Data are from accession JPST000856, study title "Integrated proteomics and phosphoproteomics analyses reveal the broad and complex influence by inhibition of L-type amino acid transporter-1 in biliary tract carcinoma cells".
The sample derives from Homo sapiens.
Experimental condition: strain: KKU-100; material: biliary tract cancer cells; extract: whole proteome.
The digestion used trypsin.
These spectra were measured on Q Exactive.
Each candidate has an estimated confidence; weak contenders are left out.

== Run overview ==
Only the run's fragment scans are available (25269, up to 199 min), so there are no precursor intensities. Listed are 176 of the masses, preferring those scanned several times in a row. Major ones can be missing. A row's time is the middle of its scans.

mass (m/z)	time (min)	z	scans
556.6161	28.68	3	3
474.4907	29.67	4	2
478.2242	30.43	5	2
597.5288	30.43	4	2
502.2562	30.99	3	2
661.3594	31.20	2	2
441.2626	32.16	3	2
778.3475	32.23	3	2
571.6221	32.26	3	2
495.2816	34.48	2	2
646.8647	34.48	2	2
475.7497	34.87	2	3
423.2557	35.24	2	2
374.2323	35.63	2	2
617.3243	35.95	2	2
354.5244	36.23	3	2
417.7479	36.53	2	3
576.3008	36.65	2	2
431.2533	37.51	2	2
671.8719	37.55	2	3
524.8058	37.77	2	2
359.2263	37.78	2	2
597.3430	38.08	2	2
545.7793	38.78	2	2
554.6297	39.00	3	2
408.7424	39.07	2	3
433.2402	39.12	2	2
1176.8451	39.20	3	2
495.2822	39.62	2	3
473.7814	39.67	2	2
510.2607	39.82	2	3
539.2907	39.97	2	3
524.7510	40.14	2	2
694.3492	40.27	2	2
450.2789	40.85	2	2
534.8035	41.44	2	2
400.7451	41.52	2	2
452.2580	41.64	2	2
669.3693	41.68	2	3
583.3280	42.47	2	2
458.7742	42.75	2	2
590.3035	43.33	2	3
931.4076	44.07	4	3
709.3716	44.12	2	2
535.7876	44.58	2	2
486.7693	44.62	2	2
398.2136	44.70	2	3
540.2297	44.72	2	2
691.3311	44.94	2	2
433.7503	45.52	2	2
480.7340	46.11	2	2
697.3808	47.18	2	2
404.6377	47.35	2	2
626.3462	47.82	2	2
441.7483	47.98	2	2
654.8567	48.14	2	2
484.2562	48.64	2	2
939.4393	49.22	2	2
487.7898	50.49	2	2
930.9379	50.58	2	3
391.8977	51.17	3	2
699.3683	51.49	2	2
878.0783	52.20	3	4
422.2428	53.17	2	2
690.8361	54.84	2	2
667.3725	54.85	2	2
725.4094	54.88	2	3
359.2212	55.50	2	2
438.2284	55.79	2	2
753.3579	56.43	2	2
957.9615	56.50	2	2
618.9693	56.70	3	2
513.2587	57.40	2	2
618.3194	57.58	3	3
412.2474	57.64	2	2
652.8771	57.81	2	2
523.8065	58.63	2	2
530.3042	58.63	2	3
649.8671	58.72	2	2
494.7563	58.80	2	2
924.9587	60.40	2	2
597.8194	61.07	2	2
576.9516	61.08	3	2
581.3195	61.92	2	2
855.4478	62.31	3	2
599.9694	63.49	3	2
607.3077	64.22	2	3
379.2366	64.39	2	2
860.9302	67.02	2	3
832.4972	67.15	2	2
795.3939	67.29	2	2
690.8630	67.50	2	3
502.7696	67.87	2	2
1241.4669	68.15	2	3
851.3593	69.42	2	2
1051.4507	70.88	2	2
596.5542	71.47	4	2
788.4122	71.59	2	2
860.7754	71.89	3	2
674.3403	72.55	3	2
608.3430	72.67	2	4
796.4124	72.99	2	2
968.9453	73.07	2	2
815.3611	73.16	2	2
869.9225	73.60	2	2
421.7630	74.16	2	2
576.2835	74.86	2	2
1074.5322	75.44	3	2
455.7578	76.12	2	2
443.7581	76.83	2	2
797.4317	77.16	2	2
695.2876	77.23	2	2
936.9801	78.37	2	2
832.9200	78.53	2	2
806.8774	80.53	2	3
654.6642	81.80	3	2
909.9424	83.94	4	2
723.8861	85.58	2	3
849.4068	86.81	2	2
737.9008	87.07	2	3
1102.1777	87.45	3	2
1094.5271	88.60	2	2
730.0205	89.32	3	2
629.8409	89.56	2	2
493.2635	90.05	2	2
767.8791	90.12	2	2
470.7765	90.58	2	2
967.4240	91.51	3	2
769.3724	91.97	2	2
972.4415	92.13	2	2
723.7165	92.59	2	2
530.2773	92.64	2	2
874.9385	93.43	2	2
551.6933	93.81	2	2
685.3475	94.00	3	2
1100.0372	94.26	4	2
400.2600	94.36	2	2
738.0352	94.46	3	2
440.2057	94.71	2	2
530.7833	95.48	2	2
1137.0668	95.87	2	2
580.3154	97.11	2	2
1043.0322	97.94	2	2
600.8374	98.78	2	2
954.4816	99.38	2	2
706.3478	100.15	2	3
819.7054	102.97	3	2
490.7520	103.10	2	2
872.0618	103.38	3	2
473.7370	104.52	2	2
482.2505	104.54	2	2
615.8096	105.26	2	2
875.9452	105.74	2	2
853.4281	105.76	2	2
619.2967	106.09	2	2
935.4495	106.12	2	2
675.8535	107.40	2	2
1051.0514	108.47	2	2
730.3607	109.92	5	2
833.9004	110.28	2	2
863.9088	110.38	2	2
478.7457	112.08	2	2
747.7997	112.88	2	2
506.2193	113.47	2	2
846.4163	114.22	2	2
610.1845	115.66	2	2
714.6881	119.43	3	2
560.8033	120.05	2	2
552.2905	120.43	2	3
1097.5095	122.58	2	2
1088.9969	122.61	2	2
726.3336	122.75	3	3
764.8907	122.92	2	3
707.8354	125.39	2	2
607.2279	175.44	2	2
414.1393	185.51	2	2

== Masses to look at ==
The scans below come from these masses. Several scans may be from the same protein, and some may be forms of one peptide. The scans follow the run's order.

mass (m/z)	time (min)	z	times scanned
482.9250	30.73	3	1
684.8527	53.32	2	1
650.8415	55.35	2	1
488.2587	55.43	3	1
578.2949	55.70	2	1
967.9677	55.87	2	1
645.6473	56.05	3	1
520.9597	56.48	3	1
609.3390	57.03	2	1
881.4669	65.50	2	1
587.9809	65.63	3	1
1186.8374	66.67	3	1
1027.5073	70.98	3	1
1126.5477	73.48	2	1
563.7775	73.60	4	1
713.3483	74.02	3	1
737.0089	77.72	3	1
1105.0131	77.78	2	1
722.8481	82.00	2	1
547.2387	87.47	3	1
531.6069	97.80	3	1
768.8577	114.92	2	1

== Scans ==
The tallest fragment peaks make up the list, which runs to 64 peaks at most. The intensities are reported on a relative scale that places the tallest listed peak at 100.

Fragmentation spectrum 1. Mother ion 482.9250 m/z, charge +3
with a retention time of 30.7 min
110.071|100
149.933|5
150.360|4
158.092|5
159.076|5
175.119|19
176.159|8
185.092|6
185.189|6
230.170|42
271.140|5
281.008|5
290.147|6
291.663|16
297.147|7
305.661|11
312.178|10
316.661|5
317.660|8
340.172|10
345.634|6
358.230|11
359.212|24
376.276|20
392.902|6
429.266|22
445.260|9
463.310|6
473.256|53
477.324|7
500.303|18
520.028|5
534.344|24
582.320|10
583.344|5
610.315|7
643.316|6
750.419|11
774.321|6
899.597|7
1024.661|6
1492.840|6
Best hit: (tmt)-ENHSSEGTK(tmt)
ID confidence: almost certain
Assignments: imm(H) 110.071; int. GT 159.076; tag ion 230.170; b3-NH3++ 297.147; b3++ 305.661; b4-H2O++ 340.172; b1+ 359.212; y1+ 376.276; a2+ 445.260; b2+ 473.256; y2+ 477.324; y3+ 534.344; a3+ 582.320; b3+ 610.315; y5+ 750.419

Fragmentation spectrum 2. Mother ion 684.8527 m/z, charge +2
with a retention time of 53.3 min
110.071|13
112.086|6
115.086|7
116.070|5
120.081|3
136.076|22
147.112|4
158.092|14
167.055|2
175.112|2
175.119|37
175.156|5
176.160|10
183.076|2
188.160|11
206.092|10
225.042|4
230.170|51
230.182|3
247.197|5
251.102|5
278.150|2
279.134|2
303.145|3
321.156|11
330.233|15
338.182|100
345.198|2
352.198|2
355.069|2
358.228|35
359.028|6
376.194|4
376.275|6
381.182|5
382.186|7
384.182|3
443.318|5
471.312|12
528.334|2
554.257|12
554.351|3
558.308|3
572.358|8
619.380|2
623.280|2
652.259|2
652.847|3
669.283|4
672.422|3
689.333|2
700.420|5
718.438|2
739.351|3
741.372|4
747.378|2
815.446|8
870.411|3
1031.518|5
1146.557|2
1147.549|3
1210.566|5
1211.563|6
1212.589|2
Best hit: (tmt)-QITQN(deam)TDYR
ID confidence: almost certain
Assignments: imm(R-NH3) 112.086; imm(Y) 136.076; y1-NH3+ 158.092; y1+ 175.119; tag ion 230.170; y2-NH3+ 321.156; a1+ 330.233; y2+ 338.182; b1+ 358.228; a2+ 443.318; b2+ 471.312; y4+ 554.257; b3-H2O+ 554.351; b3+ 572.358; y5-NH3+ 652.259; y5+ 669.283; a4+ 672.422; b4+ 700.420; b5+ 815.446; b7+ 1031.518

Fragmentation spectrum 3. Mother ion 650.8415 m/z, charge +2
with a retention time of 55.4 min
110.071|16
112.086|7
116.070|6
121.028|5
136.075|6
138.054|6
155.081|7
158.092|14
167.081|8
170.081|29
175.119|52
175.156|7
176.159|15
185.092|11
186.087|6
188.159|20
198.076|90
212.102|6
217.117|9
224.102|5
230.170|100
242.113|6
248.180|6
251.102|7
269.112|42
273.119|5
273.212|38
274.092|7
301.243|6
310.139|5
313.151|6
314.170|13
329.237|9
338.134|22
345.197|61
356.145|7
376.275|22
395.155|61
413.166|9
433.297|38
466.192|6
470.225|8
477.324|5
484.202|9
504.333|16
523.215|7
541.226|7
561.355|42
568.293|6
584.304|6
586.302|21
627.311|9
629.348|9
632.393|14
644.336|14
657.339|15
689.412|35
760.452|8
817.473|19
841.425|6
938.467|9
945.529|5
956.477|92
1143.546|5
Best hit: (tmt)-DPGSAPSLGDR
ID confidence: almost certain
Assignments: imm(R-NH3) 112.086; y1-NH3+ 158.092; y1+ 175.119; int. PGS-H2O 224.102; tag ion 230.170; int. PGS 242.113; y2-NH3+ 273.119; int. PGSA 313.151; b1+ 345.197; y10-NH3++ 470.225; b4-H2O+ 568.293; b4+ 586.302; y6-NH3+ 627.311; a5+ 629.348; y6+ 644.336; b5+ 657.339; b7+ 841.425; y10-H2O+ 938.467; y10+ 956.477

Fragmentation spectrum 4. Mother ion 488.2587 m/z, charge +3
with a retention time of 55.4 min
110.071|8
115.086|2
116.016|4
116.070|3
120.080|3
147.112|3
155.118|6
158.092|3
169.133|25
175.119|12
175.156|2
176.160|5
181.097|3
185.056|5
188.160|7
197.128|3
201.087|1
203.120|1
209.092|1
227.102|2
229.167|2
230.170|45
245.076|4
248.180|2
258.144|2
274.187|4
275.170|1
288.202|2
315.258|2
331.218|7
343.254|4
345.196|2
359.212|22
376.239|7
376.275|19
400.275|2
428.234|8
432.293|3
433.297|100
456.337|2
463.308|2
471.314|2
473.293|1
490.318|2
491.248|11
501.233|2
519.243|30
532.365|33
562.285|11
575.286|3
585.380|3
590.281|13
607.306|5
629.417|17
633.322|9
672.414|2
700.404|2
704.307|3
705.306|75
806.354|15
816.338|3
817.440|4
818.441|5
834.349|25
Best hit: (tmt)-EC(cam)ADEPVGK(tmt)
ID confidence: almost certain
Assignments: int. PV-CO 169.133; int. PV 197.128; int. EP-H2O 209.092; int. EP 227.102; tag ion 230.170; int. DE 245.076; a1+ 331.218; b1+ 359.212; y1+ 376.275; y2+ 433.297; a2+ 491.248; b2-H2O+ 501.233; b2+ 519.243; y3+ 532.365; a3+ 562.285; b3+ 590.281; y4+ 629.417; b4+ 705.306; a5+ 806.354; b5-H2O+ 816.338; b5+ 834.349

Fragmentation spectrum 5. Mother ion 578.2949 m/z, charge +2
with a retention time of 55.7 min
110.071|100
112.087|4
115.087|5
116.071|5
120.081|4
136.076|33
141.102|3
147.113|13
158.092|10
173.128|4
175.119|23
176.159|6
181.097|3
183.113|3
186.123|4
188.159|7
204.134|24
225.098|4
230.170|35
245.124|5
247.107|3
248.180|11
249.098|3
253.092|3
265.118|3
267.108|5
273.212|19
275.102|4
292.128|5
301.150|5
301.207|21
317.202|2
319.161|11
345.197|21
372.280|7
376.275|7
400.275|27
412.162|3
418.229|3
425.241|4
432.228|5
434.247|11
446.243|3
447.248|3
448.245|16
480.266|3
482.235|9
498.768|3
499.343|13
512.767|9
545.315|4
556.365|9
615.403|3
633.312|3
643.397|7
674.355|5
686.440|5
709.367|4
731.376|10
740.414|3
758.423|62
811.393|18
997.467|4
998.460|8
Best hit: (tmt)-N(deam)SLEGYSR
ID confidence: almost certain
Assignments: imm(R-NH3) 112.087; imm(Y) 136.076; y1-NH3+ 158.092; y1+ 175.119; tag ion 230.170; y2-NH3+ 245.124; a1+ 317.202; b1+ 345.197; b2+ 432.228; y4+ 482.235; b3+ 545.315; b4+ 674.355; b5+ 731.376; y7+ 811.393

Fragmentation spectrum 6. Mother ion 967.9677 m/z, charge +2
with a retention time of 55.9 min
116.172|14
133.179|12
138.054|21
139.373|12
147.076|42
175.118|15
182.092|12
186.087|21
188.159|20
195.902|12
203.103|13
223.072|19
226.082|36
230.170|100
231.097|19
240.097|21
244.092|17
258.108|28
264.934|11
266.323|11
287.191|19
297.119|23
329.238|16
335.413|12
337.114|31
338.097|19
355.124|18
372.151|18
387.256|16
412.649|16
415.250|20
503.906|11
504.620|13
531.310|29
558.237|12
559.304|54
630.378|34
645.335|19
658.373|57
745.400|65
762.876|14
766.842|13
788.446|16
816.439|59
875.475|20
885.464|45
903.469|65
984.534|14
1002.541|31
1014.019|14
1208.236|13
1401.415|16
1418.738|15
Best hit: (tmt)-GQGSVSASVTEGQQNEQ
ID confidence: almost certain
Assignments: y1+ 147.076; int. QG 186.087; int. TE-CO 203.103; int. NE-H2O 226.082; tag ion 230.170; int. TE 231.097; int. NE 244.092; y2-H2O+ 258.108; b1+ 287.191; y3-H2O+ 372.151; a2+ 387.256; b2+ 415.250; a4+ 531.310; b4+ 559.304; a5+ 630.378; b5+ 658.373; b6+ 745.400; a7+ 788.446; b7+ 816.439; a8+ 875.475; b8-H2O+ 885.464; b8+ 903.469; b9-H2O+ 984.534; b9+ 1002.541

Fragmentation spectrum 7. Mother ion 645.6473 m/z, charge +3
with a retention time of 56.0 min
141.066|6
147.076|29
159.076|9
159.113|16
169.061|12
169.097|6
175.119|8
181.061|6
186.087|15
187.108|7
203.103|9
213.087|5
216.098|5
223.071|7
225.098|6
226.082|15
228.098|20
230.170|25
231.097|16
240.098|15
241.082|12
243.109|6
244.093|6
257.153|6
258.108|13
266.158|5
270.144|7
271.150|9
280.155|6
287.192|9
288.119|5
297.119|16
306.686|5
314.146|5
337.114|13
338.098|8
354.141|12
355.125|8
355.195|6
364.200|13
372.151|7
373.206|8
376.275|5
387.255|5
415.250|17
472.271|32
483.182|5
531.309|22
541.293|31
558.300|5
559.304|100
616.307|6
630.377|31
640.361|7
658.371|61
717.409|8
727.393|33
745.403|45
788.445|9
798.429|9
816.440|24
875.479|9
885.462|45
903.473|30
The same neutral mass as scan 6, at another charge and at about the same time. Recurring here: scan 6's b1+, b2+, b4+, b5+, b6+, b7+, b8+ and y1+.
Best hit: (tmt)-GQGSVSASVTEGQQNEQ
ID confidence: almost certain
Assignments: int. SA-H2O 141.066; y1+ 147.076; int. SA 159.076; int. SV-CO 159.113; int. SV-H2O 169.097; int. QG 186.087; int. SV 187.108; int. TE-CO 203.103; int. TE-H2O 213.087; int. NE-CO 216.098; int. NE-H2O 226.082; tag ion 230.170; int. TE 231.097; int. QN 243.109; int. NE 244.093; y2-H2O+ 258.108; b1+ 287.192; int. TEG 288.119; int. GQQ 314.146; y3-H2O+ 372.151; a2+ 387.255; b2+ 415.250; b3+ 472.271; a4+ 531.309; b4-H2O+ 541.293; b4+ 559.304; a5+ 630.377; b5-H2O+ 640.361; b5+ 658.371; a6+ 717.409; b6-H2O+ 727.393; b6+ 745.403; a7+ 788.445; b7-H2O+ 798.429; b7+ 816.440; a8+ 875.479; b8-H2O+ 885.462; b8+ 903.473

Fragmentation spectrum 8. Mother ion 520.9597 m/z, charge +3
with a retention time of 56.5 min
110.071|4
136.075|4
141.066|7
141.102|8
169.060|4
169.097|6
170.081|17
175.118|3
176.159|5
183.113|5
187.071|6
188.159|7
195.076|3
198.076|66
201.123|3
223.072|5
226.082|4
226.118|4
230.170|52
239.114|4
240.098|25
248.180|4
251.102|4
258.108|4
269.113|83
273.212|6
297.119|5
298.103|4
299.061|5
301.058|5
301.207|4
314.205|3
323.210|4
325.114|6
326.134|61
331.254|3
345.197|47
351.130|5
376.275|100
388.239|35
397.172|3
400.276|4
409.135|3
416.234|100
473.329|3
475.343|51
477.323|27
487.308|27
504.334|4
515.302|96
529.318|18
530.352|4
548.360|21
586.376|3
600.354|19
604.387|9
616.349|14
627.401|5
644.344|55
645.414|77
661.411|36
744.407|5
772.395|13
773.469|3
Best hit: (tmt)-DAVEQQGEVK(tmt)
ID confidence: almost certain
Assignments: int. GE-H2O 169.060; int. GE 187.071; tag ion 230.170; int. EQ-H2O 240.098; int. EQ 258.108; b1+ 345.197; y1+ 376.275; a2+ 388.239; b2+ 416.234; y2+ 475.343; a3+ 487.308; b3+ 515.302; y3-H2O+ 586.376; y3+ 604.387; a4+ 616.349; b4+ 644.344; y4+ 661.411; a5+ 744.407; b5+ 772.395

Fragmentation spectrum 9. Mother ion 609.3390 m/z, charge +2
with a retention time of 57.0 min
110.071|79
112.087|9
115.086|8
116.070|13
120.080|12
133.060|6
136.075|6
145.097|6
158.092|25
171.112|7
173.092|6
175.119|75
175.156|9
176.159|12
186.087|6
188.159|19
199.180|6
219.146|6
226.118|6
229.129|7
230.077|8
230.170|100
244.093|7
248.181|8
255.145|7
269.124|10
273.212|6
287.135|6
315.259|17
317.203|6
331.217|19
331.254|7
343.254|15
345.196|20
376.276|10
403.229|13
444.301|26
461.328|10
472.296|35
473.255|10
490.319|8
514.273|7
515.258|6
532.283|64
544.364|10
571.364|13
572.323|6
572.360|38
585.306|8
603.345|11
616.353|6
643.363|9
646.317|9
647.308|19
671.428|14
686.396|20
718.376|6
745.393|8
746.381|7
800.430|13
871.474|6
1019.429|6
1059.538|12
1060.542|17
Best hit: (tmt)-IEVN(deam)NATAR
ID confidence: almost certain
Assignments: imm(R-NH3) 112.087; y1-NH3+ 158.092; y1+ 175.119; y2-NH3+ 229.129; tag ion 230.170; int. NAT-H2O 269.124; int. NAT 287.135; a1+ 315.259; b1+ 343.254; a2+ 444.301; b2+ 472.296; y5-H2O+ 514.273; y5-NH3+ 515.258; y5+ 532.283; b3+ 571.364; y6+ 647.308; b4+ 686.396; y7+ 746.381; b5+ 800.430; b6+ 871.474

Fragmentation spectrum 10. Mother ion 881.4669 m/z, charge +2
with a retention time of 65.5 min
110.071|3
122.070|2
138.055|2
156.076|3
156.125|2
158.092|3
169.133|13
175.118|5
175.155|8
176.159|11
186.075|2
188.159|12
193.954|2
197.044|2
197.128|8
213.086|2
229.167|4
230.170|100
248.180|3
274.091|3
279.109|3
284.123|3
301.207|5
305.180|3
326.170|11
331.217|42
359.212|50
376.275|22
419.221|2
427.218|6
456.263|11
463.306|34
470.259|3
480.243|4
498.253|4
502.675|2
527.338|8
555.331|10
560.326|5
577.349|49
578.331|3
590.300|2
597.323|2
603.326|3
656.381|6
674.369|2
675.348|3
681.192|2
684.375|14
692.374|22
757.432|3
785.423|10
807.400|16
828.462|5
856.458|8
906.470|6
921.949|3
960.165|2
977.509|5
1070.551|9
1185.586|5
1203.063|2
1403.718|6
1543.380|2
Best hit: (tmt)-EPVETAVDN(deam)NSK(tmt)
ID confidence: almost certain
Assignments: int. PV-CO 169.133; int. PV 197.128; tag ion 230.170; int. PVE 326.170; a1+ 331.217; b1+ 359.212; y1+ 376.275; int. PVET 427.218; b2+ 456.263; y2+ 463.306; int. PVETA 498.253; a3+ 527.338; b3+ 555.331; y3-NH3+ 560.326; y3+ 577.349; int. PVETAV 597.323; a4+ 656.381; y4-H2O+ 674.369; y4-NH3+ 675.348; b4+ 684.375; y4+ 692.374; a5+ 757.432; b5+ 785.423; y5+ 807.400; a6+ 828.462; b6+ 856.458; y6+ 906.470; y7+ 977.509; b8+ 1070.551; b9+ 1185.586; y11+ 1403.718

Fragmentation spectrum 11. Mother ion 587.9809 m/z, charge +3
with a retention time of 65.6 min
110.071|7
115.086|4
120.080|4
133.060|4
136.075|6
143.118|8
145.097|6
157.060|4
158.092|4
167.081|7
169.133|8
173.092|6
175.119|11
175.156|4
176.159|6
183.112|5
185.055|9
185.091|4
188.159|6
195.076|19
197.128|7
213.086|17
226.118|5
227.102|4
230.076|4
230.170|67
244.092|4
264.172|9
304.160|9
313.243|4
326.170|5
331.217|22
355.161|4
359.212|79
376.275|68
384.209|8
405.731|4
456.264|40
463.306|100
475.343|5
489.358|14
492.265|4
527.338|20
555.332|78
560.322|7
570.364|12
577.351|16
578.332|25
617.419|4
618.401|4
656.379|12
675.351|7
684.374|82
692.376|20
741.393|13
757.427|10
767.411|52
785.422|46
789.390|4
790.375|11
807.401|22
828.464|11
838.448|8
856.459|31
The same neutral mass as scan 10, at another charge and at about the same time. A modification may sit on another residue here, which would move the fragments between the two sites. Recurring here: that scan's b3+, b4+, b5+, b6+, y1+, y2+, y4+ and y5+.
Best hit: (tmt)-EPVETAVDNN(deam)SK(tmt)
ID confidence: more likely than not
Close rivals: (tmt)-EPVETAVDN(deam)NSK(tmt) - less likely
Positional isomers that this scan does not fully resolve.
Assignments under the best match: int. TA-CO 145.097; int. PV-CO 169.133; int. TA 173.092; int. PV 197.128; int. DN 230.076; tag ion 230.170; int. PVE 326.170; a1+ 331.217; b1+ 359.212; y1+ 376.275; b2+ 456.264; y2+ 463.306; a3+ 527.338; b3+ 555.332; y3-H2O+ 560.322; y3+ 578.332; a4+ 656.379; y4-NH3+ 675.351; b4+ 684.374; y4+ 692.376; a5+ 757.427; b5-H2O+ 767.411; b5+ 785.422; y5-H2O+ 789.390; y5-NH3+ 790.375; y5+ 807.401; a6+ 828.464; b6-H2O+ 838.448; b6+ 856.459

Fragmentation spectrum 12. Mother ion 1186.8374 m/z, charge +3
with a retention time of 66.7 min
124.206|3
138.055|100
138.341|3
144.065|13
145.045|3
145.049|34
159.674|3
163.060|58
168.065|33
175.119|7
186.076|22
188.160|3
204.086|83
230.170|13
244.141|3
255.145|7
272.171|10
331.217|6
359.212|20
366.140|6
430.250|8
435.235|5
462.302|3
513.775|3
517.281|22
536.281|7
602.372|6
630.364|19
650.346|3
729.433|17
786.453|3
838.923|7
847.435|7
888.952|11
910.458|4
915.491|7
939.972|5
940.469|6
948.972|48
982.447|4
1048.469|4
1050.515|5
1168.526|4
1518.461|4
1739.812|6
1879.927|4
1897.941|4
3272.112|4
Best hit: (tmt)-EASIVGEN(HexNAc2Hex9)ETYPR
ID confidence: highly likely
Assignments: HexNAc fragment 138.055; HexNAc fragment 144.065; HexNAc-2H2O 168.065; y1+ 175.119; HexNAc-H2O 186.076; HexNAc 204.086; tag ion 230.170; y2-NH3+ 255.145; y2+ 272.171; a1+ 331.217; b1+ 359.212; HexHexNAc 366.140; b2+ 430.250; y3+ 435.235; b3+ 517.281; y4+ 536.281; a4+ 602.372; b4+ 630.364; b5+ 729.433; b6+ 786.453; Y0++ 847.435; b7+ 915.491; Y1++ 948.972; Y2++ 1050.515

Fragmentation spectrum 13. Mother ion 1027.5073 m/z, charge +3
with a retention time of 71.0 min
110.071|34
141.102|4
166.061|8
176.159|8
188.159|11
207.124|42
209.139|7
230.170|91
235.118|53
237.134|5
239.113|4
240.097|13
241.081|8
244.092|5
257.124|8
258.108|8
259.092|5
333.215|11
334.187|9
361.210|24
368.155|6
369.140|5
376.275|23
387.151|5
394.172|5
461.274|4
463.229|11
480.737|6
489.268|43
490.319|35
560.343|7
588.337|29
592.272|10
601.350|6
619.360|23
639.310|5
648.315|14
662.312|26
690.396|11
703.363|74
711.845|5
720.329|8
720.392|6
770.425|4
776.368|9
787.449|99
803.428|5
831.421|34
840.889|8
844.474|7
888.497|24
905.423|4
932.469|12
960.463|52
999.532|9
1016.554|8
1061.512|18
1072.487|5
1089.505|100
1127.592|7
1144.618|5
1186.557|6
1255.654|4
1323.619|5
Best hit: (tmt)-MQVDQEEPHVEEQQQQTPAENK(tmt)
ID confidence: almost certain
Assignments: imm(H) 110.071; int. PH-CO 207.124; int. HV-CO 209.139; tag ion 230.170; int. PH 235.118; int. HV 237.134; int. QE-H2O 240.097; int. EE-H2O 241.081; int. DQ 244.092; int. QQ 257.124; int. QE 258.108; int. EE 259.092; a1+ 333.215; int. PHV 334.187; b1+ 361.210; int. QEE-H2O 369.140; y1+ 376.275; int. QEE 387.151; a2+ 461.274; int. EPHV 463.229; b2+ 489.268; y2+ 490.319; a3+ 560.343; b3+ 588.337; int. PHVEE 592.272; y3-H2O+ 601.350; y3+ 619.360; b9++ 662.312; y4+ 690.396; b4+ 703.363; b10++ 711.845; int. PHVEEQ 720.329; y5-NH3+ 770.425; b11++ 776.368; y5+ 787.449; a5+ 803.428; b5+ 831.421; b12++ 840.889; y6+ 888.497; a6+ 932.469; b6+ 960.463; y7-NH3+ 999.532; y7+ 1016.554; a7+ 1061.512; b7-NH3+ 1072.487; b7+ 1089.505; y8-NH3+ 1127.592; y8+ 1144.618; b8+ 1186.557; y9-NH3+ 1255.654; b9+ 1323.619

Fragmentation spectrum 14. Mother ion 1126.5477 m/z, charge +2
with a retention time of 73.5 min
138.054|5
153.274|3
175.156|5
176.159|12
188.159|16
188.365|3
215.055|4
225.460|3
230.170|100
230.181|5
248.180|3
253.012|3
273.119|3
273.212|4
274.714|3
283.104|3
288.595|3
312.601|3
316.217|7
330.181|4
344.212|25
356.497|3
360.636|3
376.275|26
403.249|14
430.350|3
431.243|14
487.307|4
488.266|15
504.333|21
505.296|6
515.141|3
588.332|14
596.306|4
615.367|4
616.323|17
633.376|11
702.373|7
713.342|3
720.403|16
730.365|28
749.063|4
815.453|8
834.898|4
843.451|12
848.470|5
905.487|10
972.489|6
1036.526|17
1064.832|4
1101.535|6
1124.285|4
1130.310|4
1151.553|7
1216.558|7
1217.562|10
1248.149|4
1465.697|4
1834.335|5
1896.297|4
Best hit: (tmt)-NSGQNLEEDMGQSEQK(tmt)
ID confidence: almost certain
Assignments: tag ion 230.170; int. SGQ 273.119; a1+ 316.217; b1+ 344.212; y1+ 376.275; a2+ 403.249; b2+ 431.243; y2-NH3+ 487.307; b3+ 488.266; y2+ 504.333; a4+ 588.332; y3-H2O+ 615.367; b4+ 616.323; y3+ 633.376; a5+ 702.373; b5-NH3+ 713.342; y4+ 720.403; b5+ 730.365; a6+ 815.453; b6+ 843.451; y5+ 848.470; y6+ 905.487; b7+ 972.489; y7+ 1036.526; b8+ 1101.535; y8+ 1151.553; b9+ 1216.558; b9+ iso1 1217.562

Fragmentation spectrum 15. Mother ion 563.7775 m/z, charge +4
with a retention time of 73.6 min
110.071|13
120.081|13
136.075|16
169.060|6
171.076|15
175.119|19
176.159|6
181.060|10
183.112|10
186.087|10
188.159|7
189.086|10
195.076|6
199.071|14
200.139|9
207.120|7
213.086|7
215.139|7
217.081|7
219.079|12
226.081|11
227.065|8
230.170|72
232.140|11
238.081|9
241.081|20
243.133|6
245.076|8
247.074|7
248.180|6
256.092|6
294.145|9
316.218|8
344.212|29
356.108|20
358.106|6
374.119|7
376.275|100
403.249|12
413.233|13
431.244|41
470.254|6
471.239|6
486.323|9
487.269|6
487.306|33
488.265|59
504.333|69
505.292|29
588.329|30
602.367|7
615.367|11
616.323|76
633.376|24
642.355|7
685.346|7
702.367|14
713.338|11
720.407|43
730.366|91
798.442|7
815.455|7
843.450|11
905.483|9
Same neutral mass as scan 14, in a different charge state and at about the same time. The peaks in common include that scan's b4+, b5+, b6+, y1+, y2+, y3+, y4+ and y6+.
Best hit: (tmt)-NSGQNLEEDMGQSEQK(tmt)
ID confidence: almost certain
Assignments: int. GQ 186.087; int. SE-CO 189.086; int. SE-H2O 199.071; int. LE-CO 215.139; int. SE 217.081; int. DM-CO 219.079; int. ED-H2O 227.065; tag ion 230.170; int. LE 243.133; int. ED 245.076; int. DM 247.074; a1+ 316.218; b1+ 344.212; int. EED-H2O 356.108; int. EED 374.119; y1+ 376.275; a2+ 403.249; b2-H2O+ 413.233; b2+ 431.244; b3-H2O+ 470.254; b3-NH3+ 471.239; y2-H2O+ 486.323; y2-NH3+ 487.306; b3+ 488.265; y2+ 504.333; a4+ 588.329; y3-H2O+ 615.367; b4+ 616.323; y3+ 633.376; a5+ 702.367; b5-NH3+ 713.338; y4+ 720.407; b5+ 730.366; a6+ 815.455; b6+ 843.450; y6+ 905.483

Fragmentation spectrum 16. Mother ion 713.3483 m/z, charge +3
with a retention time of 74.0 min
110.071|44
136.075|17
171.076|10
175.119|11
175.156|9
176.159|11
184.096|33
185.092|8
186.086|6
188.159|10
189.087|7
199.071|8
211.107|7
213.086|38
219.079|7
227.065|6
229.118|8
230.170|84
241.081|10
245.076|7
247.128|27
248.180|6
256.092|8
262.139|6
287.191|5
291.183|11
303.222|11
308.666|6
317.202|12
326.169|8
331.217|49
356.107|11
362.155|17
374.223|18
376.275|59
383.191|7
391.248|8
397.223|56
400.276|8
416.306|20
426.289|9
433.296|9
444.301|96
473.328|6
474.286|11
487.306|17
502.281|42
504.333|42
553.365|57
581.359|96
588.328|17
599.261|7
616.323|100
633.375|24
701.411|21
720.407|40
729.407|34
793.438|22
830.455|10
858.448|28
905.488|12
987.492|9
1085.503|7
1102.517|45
Compared with scan 14, this peptide measures about 114.06 Da lighter. Shared peaks include that scan's y1+, y2+, y3+, y4+ and y6+. Shifted by that mass: scan 14's b6+ to 729.407 (b5+ here), b7+ to 858.448 (b6+ here), b8+ to 987.492 (b7+ here), b9+ to 1102.517 (b8+ here).
Best hit: (tmt)-SGQNLEEDMGQSEQK(tmt)
ID confidence: highly likely
Assignments: tag ion 230.170; b1+ 317.202; b2+ 374.223; y1+ 376.275; a3+ 474.286; y2-NH3+ 487.306; b3+ 502.281; y2+ 504.333; a4+ 588.328; b4+ 616.323; y3+ 633.375; a5+ 701.411; y4+ 720.407; b5+ 729.407; y5-H2O+ 830.455; b6+ 858.448; y6+ 905.488; b7+ 987.492; b8+ 1102.517

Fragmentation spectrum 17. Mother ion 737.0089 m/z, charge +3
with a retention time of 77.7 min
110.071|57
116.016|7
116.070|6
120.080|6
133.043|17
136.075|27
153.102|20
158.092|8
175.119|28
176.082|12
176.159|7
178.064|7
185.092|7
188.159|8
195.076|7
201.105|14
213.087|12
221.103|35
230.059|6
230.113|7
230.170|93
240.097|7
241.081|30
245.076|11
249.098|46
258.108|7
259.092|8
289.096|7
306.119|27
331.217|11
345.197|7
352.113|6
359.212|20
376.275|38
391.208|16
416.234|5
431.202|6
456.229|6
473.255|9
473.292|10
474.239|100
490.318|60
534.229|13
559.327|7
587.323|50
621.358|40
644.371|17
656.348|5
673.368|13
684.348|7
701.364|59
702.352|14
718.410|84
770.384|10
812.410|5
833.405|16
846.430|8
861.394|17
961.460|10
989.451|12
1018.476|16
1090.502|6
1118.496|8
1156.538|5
Best hit: (tmt)-EDLNC(cam)QEEEDPMNK(tmt)
ID confidence: almost certain
Assignments: imm(C(cam)) 133.043; int. DP-CO 185.092; int. DP 213.087; int. QE-CO 230.113; tag ion 230.170; int. QE-H2O 240.097; int. EE-H2O 241.081; int. ED 245.076; int. QE 258.108; int. EE 259.092; int. C(cam)Q 289.096; a1+ 331.217; b1+ 359.212; y1+ 376.275; b2-H2O+ 456.229; y2-NH3+ 473.292; b2+ 474.239; y2+ 490.318; a3+ 559.327; b3+ 587.323; y3+ 621.358; a4+ 673.368; b4+ 701.364; y4+ 718.410; a5+ 833.405; b5+ 861.394; a6+ 961.460; b6+ 989.451; a7+ 1090.502; b7+ 1118.496

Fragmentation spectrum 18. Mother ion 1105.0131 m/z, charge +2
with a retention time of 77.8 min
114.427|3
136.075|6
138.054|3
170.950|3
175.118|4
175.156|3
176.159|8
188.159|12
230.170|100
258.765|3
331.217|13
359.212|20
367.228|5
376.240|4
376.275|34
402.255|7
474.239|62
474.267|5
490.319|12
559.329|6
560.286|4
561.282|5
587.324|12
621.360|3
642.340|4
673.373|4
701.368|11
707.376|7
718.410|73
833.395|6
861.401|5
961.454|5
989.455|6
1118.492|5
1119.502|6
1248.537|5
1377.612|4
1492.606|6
The same neutral mass as scan 17, in a different charge state and at about the same time. Recurring here: scan 17's b4+, b5+, b6+, b7+, y1+, y2+, y3+ and y4+.
Best hit: (tmt)-EDLNC(cam)QEEEDPMNK(tmt)
ID confidence: almost certain
Assignments: tag ion 230.170; a1+ 331.217; b1+ 359.212; y1+ 376.275; b2+ 474.239; y2+ 490.319; a3+ 559.329; b3+ 587.324; y3+ 621.360; a4+ 673.373; b4+ 701.368; y4+ 718.410; b5+ 861.401; a6+ 961.454; b6+ 989.455; b7+ 1118.492; b7+ iso1 1119.502

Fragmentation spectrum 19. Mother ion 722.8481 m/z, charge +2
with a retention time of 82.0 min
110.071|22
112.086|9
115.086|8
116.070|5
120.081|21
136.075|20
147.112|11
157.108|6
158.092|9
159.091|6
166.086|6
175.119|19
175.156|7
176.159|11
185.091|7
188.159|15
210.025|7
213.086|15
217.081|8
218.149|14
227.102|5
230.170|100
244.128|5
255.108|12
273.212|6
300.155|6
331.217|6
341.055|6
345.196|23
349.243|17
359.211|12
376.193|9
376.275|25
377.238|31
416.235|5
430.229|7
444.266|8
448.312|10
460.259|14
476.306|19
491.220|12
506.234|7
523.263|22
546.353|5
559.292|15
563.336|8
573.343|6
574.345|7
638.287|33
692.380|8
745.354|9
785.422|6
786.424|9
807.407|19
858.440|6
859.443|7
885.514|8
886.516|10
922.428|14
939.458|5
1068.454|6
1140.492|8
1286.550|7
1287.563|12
Best hit: (tmt)-FVSEDDRNSF
ID confidence: almost certain
Assignments: imm(R-NH3) 112.086; imm(F) 120.081; y1+ 166.086; tag ion 230.170; a1+ 349.243; b1+ 377.238; a2+ 448.312; b2+ 476.306; y4-NH3+ 506.234; y4+ 523.263; b3+ 563.336; y5+ 638.287; b4+ 692.380; b5+ 807.407; b6+ 922.428; y9+ 1068.454

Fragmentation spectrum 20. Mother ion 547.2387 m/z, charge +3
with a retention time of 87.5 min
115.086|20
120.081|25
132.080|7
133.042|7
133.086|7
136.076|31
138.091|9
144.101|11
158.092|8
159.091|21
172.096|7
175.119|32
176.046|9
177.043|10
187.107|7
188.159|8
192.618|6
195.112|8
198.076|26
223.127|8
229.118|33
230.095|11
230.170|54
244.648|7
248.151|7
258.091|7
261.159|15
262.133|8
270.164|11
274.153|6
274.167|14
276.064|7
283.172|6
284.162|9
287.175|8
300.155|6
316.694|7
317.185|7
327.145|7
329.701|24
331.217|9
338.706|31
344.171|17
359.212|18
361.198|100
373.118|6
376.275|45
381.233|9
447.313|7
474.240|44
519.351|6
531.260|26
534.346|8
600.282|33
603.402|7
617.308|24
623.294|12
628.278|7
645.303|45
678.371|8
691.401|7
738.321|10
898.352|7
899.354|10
Best hit: (tmt)-EDGNPC(cam)DFDWR
ID confidence: almost certain
Assignments: imm(F) 120.081; imm(C(cam)) 133.042; y1-NH3+ 158.092; imm(W) 159.091; y1+ 175.119; tag ion 230.170; a1+ 331.217; y2-NH3+ 344.171; b1+ 359.212; y2+ 361.198; int. PC(cam)D 373.118; b2+ 474.240; b3+ 531.260; a4+ 617.308; y4+ 623.294; b4-NH3+ 628.278; b4+ 645.303; y5+ 738.321; y6+ 898.352

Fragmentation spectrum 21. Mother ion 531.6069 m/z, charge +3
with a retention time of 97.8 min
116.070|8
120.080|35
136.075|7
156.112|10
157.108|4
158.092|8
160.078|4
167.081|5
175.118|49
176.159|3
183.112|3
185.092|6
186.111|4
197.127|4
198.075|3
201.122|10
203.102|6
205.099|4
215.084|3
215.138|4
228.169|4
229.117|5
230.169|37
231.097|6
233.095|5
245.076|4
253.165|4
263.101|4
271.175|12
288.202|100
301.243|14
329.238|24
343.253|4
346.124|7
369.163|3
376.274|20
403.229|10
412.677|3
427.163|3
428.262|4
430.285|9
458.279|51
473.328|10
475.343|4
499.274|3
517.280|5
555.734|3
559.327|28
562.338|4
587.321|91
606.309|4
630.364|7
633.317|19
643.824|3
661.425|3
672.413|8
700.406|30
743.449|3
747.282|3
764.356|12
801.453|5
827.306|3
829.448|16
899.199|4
Best hit: (tmt)-VEELEMTEDIR
ID confidence: almost certain
Assignments: y1-H2O+ 157.108; y1-NH3+ 158.092; y1+ 175.118; int. DI-CO 201.122; int. TE-CO 203.102; int. MT-CO 205.099; int. MT-H2O 215.084; int. DI 229.117; tag ion 230.169; int. TE 231.097; int. MT 233.095; int. ED 245.076; y2-NH3+ 271.175; y2+ 288.202; a1+ 301.243; b1+ 329.238; int. TED 346.124; y3+ 403.229; a2+ 430.285; b2+ 458.279; a3+ 559.327; b3+ 587.321; y5+ 633.317; a4+ 672.413; b4+ 700.406; y6+ 764.356; a5+ 801.453; b5+ 829.448

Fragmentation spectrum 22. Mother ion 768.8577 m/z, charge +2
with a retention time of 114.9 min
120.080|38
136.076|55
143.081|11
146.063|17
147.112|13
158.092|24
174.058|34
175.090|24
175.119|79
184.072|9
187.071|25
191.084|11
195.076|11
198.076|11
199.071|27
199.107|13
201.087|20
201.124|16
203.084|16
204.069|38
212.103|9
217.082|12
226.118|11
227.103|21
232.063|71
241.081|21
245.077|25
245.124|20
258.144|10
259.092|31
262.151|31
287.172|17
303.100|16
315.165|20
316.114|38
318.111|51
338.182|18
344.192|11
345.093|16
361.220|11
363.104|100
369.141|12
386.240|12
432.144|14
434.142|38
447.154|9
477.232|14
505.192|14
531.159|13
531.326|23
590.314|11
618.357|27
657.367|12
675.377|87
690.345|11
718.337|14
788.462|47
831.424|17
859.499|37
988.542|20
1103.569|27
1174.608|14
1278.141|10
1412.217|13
Best hit: none found

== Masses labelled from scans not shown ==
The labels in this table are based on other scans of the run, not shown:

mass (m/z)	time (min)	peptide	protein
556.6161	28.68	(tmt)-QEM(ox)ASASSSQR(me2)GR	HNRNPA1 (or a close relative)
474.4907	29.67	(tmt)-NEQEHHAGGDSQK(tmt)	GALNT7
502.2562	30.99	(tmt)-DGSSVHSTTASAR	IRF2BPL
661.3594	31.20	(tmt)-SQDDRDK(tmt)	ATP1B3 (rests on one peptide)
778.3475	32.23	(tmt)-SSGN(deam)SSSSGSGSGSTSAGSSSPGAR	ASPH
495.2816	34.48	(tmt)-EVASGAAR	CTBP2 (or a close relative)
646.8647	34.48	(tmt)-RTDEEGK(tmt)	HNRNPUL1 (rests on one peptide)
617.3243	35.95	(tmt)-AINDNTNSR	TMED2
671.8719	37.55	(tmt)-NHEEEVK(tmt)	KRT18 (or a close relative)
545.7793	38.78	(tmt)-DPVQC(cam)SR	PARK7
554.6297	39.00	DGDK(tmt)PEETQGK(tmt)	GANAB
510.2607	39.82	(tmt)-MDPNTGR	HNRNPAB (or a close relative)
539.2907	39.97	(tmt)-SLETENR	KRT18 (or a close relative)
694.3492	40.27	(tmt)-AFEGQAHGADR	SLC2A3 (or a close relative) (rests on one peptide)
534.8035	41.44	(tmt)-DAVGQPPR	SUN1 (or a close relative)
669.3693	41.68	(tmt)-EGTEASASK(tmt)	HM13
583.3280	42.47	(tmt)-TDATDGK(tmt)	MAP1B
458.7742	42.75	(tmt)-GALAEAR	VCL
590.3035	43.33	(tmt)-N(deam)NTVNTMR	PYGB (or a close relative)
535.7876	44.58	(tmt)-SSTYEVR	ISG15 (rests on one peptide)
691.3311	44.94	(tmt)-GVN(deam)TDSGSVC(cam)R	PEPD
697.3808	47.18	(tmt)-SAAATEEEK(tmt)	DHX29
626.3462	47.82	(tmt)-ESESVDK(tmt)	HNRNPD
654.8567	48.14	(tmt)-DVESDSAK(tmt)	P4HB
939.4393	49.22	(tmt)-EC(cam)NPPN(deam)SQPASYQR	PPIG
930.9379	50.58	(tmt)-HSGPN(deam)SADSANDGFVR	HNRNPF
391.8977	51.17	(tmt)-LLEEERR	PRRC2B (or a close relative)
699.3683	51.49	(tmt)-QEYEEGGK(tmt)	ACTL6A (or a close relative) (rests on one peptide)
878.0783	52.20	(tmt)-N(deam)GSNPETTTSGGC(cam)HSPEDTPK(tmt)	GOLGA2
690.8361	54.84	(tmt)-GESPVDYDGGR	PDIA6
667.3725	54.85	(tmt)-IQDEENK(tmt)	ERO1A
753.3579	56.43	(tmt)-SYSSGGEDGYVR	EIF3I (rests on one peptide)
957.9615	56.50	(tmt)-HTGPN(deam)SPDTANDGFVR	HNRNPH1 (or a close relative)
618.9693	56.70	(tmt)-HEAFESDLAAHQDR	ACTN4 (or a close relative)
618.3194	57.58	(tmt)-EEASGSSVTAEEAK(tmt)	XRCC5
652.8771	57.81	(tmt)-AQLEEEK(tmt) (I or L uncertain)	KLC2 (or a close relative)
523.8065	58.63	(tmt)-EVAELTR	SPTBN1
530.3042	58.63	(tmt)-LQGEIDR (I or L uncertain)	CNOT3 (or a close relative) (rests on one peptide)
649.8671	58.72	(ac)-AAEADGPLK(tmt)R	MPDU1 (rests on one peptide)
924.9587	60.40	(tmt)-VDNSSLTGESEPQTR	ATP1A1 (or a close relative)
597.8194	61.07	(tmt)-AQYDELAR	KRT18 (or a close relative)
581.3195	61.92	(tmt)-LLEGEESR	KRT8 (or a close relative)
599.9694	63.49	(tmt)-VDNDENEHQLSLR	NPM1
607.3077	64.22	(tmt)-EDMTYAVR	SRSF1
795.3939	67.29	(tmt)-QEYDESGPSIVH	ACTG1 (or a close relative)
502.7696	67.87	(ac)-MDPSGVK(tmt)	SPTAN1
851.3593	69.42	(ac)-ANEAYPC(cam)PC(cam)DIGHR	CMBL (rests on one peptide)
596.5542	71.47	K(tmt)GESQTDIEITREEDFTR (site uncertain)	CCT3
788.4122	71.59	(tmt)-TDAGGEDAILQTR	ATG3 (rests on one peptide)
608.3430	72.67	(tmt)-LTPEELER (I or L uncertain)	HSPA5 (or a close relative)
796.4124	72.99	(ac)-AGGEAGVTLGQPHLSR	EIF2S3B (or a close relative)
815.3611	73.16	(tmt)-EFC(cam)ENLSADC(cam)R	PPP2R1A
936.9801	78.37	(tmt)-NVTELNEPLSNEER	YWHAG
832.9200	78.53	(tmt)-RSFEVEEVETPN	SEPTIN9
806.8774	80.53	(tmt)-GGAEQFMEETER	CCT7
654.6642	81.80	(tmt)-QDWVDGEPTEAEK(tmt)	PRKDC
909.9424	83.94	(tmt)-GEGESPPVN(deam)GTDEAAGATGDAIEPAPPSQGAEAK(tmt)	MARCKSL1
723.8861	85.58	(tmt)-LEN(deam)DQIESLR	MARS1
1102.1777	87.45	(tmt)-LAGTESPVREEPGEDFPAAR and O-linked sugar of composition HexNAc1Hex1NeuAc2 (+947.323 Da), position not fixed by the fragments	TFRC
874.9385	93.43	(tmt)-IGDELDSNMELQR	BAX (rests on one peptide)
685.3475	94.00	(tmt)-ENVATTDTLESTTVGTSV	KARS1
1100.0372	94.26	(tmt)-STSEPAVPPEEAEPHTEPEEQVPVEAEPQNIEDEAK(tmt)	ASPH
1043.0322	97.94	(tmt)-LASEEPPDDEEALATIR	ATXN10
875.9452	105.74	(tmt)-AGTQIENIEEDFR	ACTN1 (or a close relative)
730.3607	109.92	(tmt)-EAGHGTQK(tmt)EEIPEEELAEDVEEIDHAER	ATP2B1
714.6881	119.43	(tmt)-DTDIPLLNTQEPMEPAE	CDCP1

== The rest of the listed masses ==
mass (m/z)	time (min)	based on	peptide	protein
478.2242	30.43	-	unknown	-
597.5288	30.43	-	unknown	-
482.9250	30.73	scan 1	(tmt)-ENHSSEGTK(tmt)	RBM15B
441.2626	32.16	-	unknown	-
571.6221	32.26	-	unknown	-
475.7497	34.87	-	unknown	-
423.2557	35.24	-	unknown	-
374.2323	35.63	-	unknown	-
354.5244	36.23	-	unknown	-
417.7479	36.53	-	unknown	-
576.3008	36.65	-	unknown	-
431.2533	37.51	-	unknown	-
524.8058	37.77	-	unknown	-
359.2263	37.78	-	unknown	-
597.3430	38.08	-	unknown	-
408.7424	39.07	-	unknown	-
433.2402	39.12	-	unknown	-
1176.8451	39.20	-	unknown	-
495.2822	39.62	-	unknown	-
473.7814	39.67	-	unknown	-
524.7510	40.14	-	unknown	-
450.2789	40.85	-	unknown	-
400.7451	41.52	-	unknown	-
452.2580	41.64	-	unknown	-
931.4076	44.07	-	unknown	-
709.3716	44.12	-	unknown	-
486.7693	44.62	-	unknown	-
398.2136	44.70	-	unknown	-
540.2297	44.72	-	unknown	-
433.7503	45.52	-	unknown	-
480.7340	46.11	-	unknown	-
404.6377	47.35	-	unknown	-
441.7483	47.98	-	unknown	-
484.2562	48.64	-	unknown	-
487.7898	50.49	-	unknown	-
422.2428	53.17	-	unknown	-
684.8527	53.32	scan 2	(tmt)-QITQN(deam)TDYR	GLG1
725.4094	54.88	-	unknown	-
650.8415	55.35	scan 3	(tmt)-DPGSAPSLGDR	POLD1
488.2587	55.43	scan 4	(tmt)-EC(cam)ADEPVGK(tmt)	GLG1
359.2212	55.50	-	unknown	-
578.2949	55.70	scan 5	(tmt)-N(deam)SLEGYSR	RBM15B
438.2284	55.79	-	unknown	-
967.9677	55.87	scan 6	(tmt)-GQGSVSASVTEGQQNEQ	SEC13
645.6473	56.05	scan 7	(tmt)-GQGSVSASVTEGQQNEQ	SEC13
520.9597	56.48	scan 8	(tmt)-DAVEQQGEVK(tmt)	LYAR
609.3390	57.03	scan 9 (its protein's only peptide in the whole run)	(tmt)-IEVN(deam)NATAR	RBFOX2 (or a close relative) (rests on one peptide)
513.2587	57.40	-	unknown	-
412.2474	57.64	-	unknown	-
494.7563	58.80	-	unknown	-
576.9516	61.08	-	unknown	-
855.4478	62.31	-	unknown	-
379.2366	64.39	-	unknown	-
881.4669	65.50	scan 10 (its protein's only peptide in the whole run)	(tmt)-EPVETAVDN(deam)NSK(tmt)	CIAPIN1 (rests on one peptide)
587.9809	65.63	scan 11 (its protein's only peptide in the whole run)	(tmt)-EPVETAVDNN(deam)SK(tmt) (site uncertain)	CIAPIN1 (rests on one peptide)
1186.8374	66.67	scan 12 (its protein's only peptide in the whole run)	(tmt)-EASIVGEN(HexNAc2Hex9)ETYPR	SEL1L (rests on one peptide)
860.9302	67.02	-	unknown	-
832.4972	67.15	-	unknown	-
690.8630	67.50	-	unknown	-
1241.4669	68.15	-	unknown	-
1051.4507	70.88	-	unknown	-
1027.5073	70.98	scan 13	(tmt)-MQVDQEEPHVEEQQQQTPAENK(tmt)	HSPA4
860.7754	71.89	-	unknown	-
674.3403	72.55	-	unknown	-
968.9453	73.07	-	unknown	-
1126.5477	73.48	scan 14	(tmt)-NSGQNLEEDMGQSEQK(tmt)	GRPEL1
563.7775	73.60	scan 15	(tmt)-NSGQNLEEDMGQSEQK(tmt)	GRPEL1
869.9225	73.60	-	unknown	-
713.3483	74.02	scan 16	(tmt)-SGQNLEEDMGQSEQK(tmt)	GRPEL1
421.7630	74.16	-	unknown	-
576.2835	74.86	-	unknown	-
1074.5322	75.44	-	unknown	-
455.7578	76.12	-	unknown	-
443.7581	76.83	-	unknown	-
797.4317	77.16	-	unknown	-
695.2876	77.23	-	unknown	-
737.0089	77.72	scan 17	(tmt)-EDLNC(cam)QEEEDPMNK(tmt)	EIF3G
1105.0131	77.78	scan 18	(tmt)-EDLNC(cam)QEEEDPMNK(tmt)	EIF3G
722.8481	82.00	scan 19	(tmt)-FVSEDDRNSF	HSPA4
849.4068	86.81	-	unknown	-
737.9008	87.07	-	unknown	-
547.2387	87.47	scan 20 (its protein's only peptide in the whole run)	(tmt)-EDGNPC(cam)DFDWR	TMX2 (rests on one peptide)
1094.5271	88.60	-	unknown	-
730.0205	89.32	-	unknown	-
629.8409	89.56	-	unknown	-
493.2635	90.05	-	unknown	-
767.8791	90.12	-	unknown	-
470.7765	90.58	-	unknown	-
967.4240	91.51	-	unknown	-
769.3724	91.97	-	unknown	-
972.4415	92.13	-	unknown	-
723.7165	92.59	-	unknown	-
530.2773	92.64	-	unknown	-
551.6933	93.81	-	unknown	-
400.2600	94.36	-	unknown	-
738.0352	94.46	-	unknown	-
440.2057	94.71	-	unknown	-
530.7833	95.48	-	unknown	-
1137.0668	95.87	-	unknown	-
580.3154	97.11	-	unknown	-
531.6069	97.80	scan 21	(tmt)-VEELEMTEDIR	GLG1
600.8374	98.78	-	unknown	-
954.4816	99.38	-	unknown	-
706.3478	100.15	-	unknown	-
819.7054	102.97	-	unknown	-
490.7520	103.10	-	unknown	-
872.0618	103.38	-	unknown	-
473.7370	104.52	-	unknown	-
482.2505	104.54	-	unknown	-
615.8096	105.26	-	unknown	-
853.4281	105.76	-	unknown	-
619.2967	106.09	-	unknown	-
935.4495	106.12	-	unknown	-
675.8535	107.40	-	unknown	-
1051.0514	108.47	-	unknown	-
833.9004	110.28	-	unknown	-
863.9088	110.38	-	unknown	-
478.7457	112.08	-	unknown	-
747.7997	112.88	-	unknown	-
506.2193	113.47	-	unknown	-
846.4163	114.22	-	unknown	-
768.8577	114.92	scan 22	unknown	-
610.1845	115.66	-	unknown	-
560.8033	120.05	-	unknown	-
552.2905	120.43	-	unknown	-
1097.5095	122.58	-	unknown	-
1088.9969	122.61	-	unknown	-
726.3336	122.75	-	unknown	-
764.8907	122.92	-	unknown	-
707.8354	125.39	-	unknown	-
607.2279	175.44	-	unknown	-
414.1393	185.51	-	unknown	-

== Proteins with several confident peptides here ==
- Scans 1 and 5: 2 peptides of Putative RNA-binding protein 15B (RBM15B, Q8NDT2). These scans cover residues 561-568 and 638-646 of its 890 residues.
- Scans 2, 4 and 21: 3 peptides of Golgi apparatus protein 1 (GLG1, Q92896). These scans cover residues 189-197, 807-817 and 925-933 of its 1179 residues.
- Scans 13 and 19: 2 peptides of Heat shock 70 kDa protein 4 (HSPA4, P34932). These scans cover residues 522-543 and 639-648 of its 840 residues.
- Scans 14, 15 and 16: 2 peptides of GrpE protein homolog 1, mitochondrial (GRPEL1, Q9HAV7). These scans cover residues 35-50 of its 217 residues.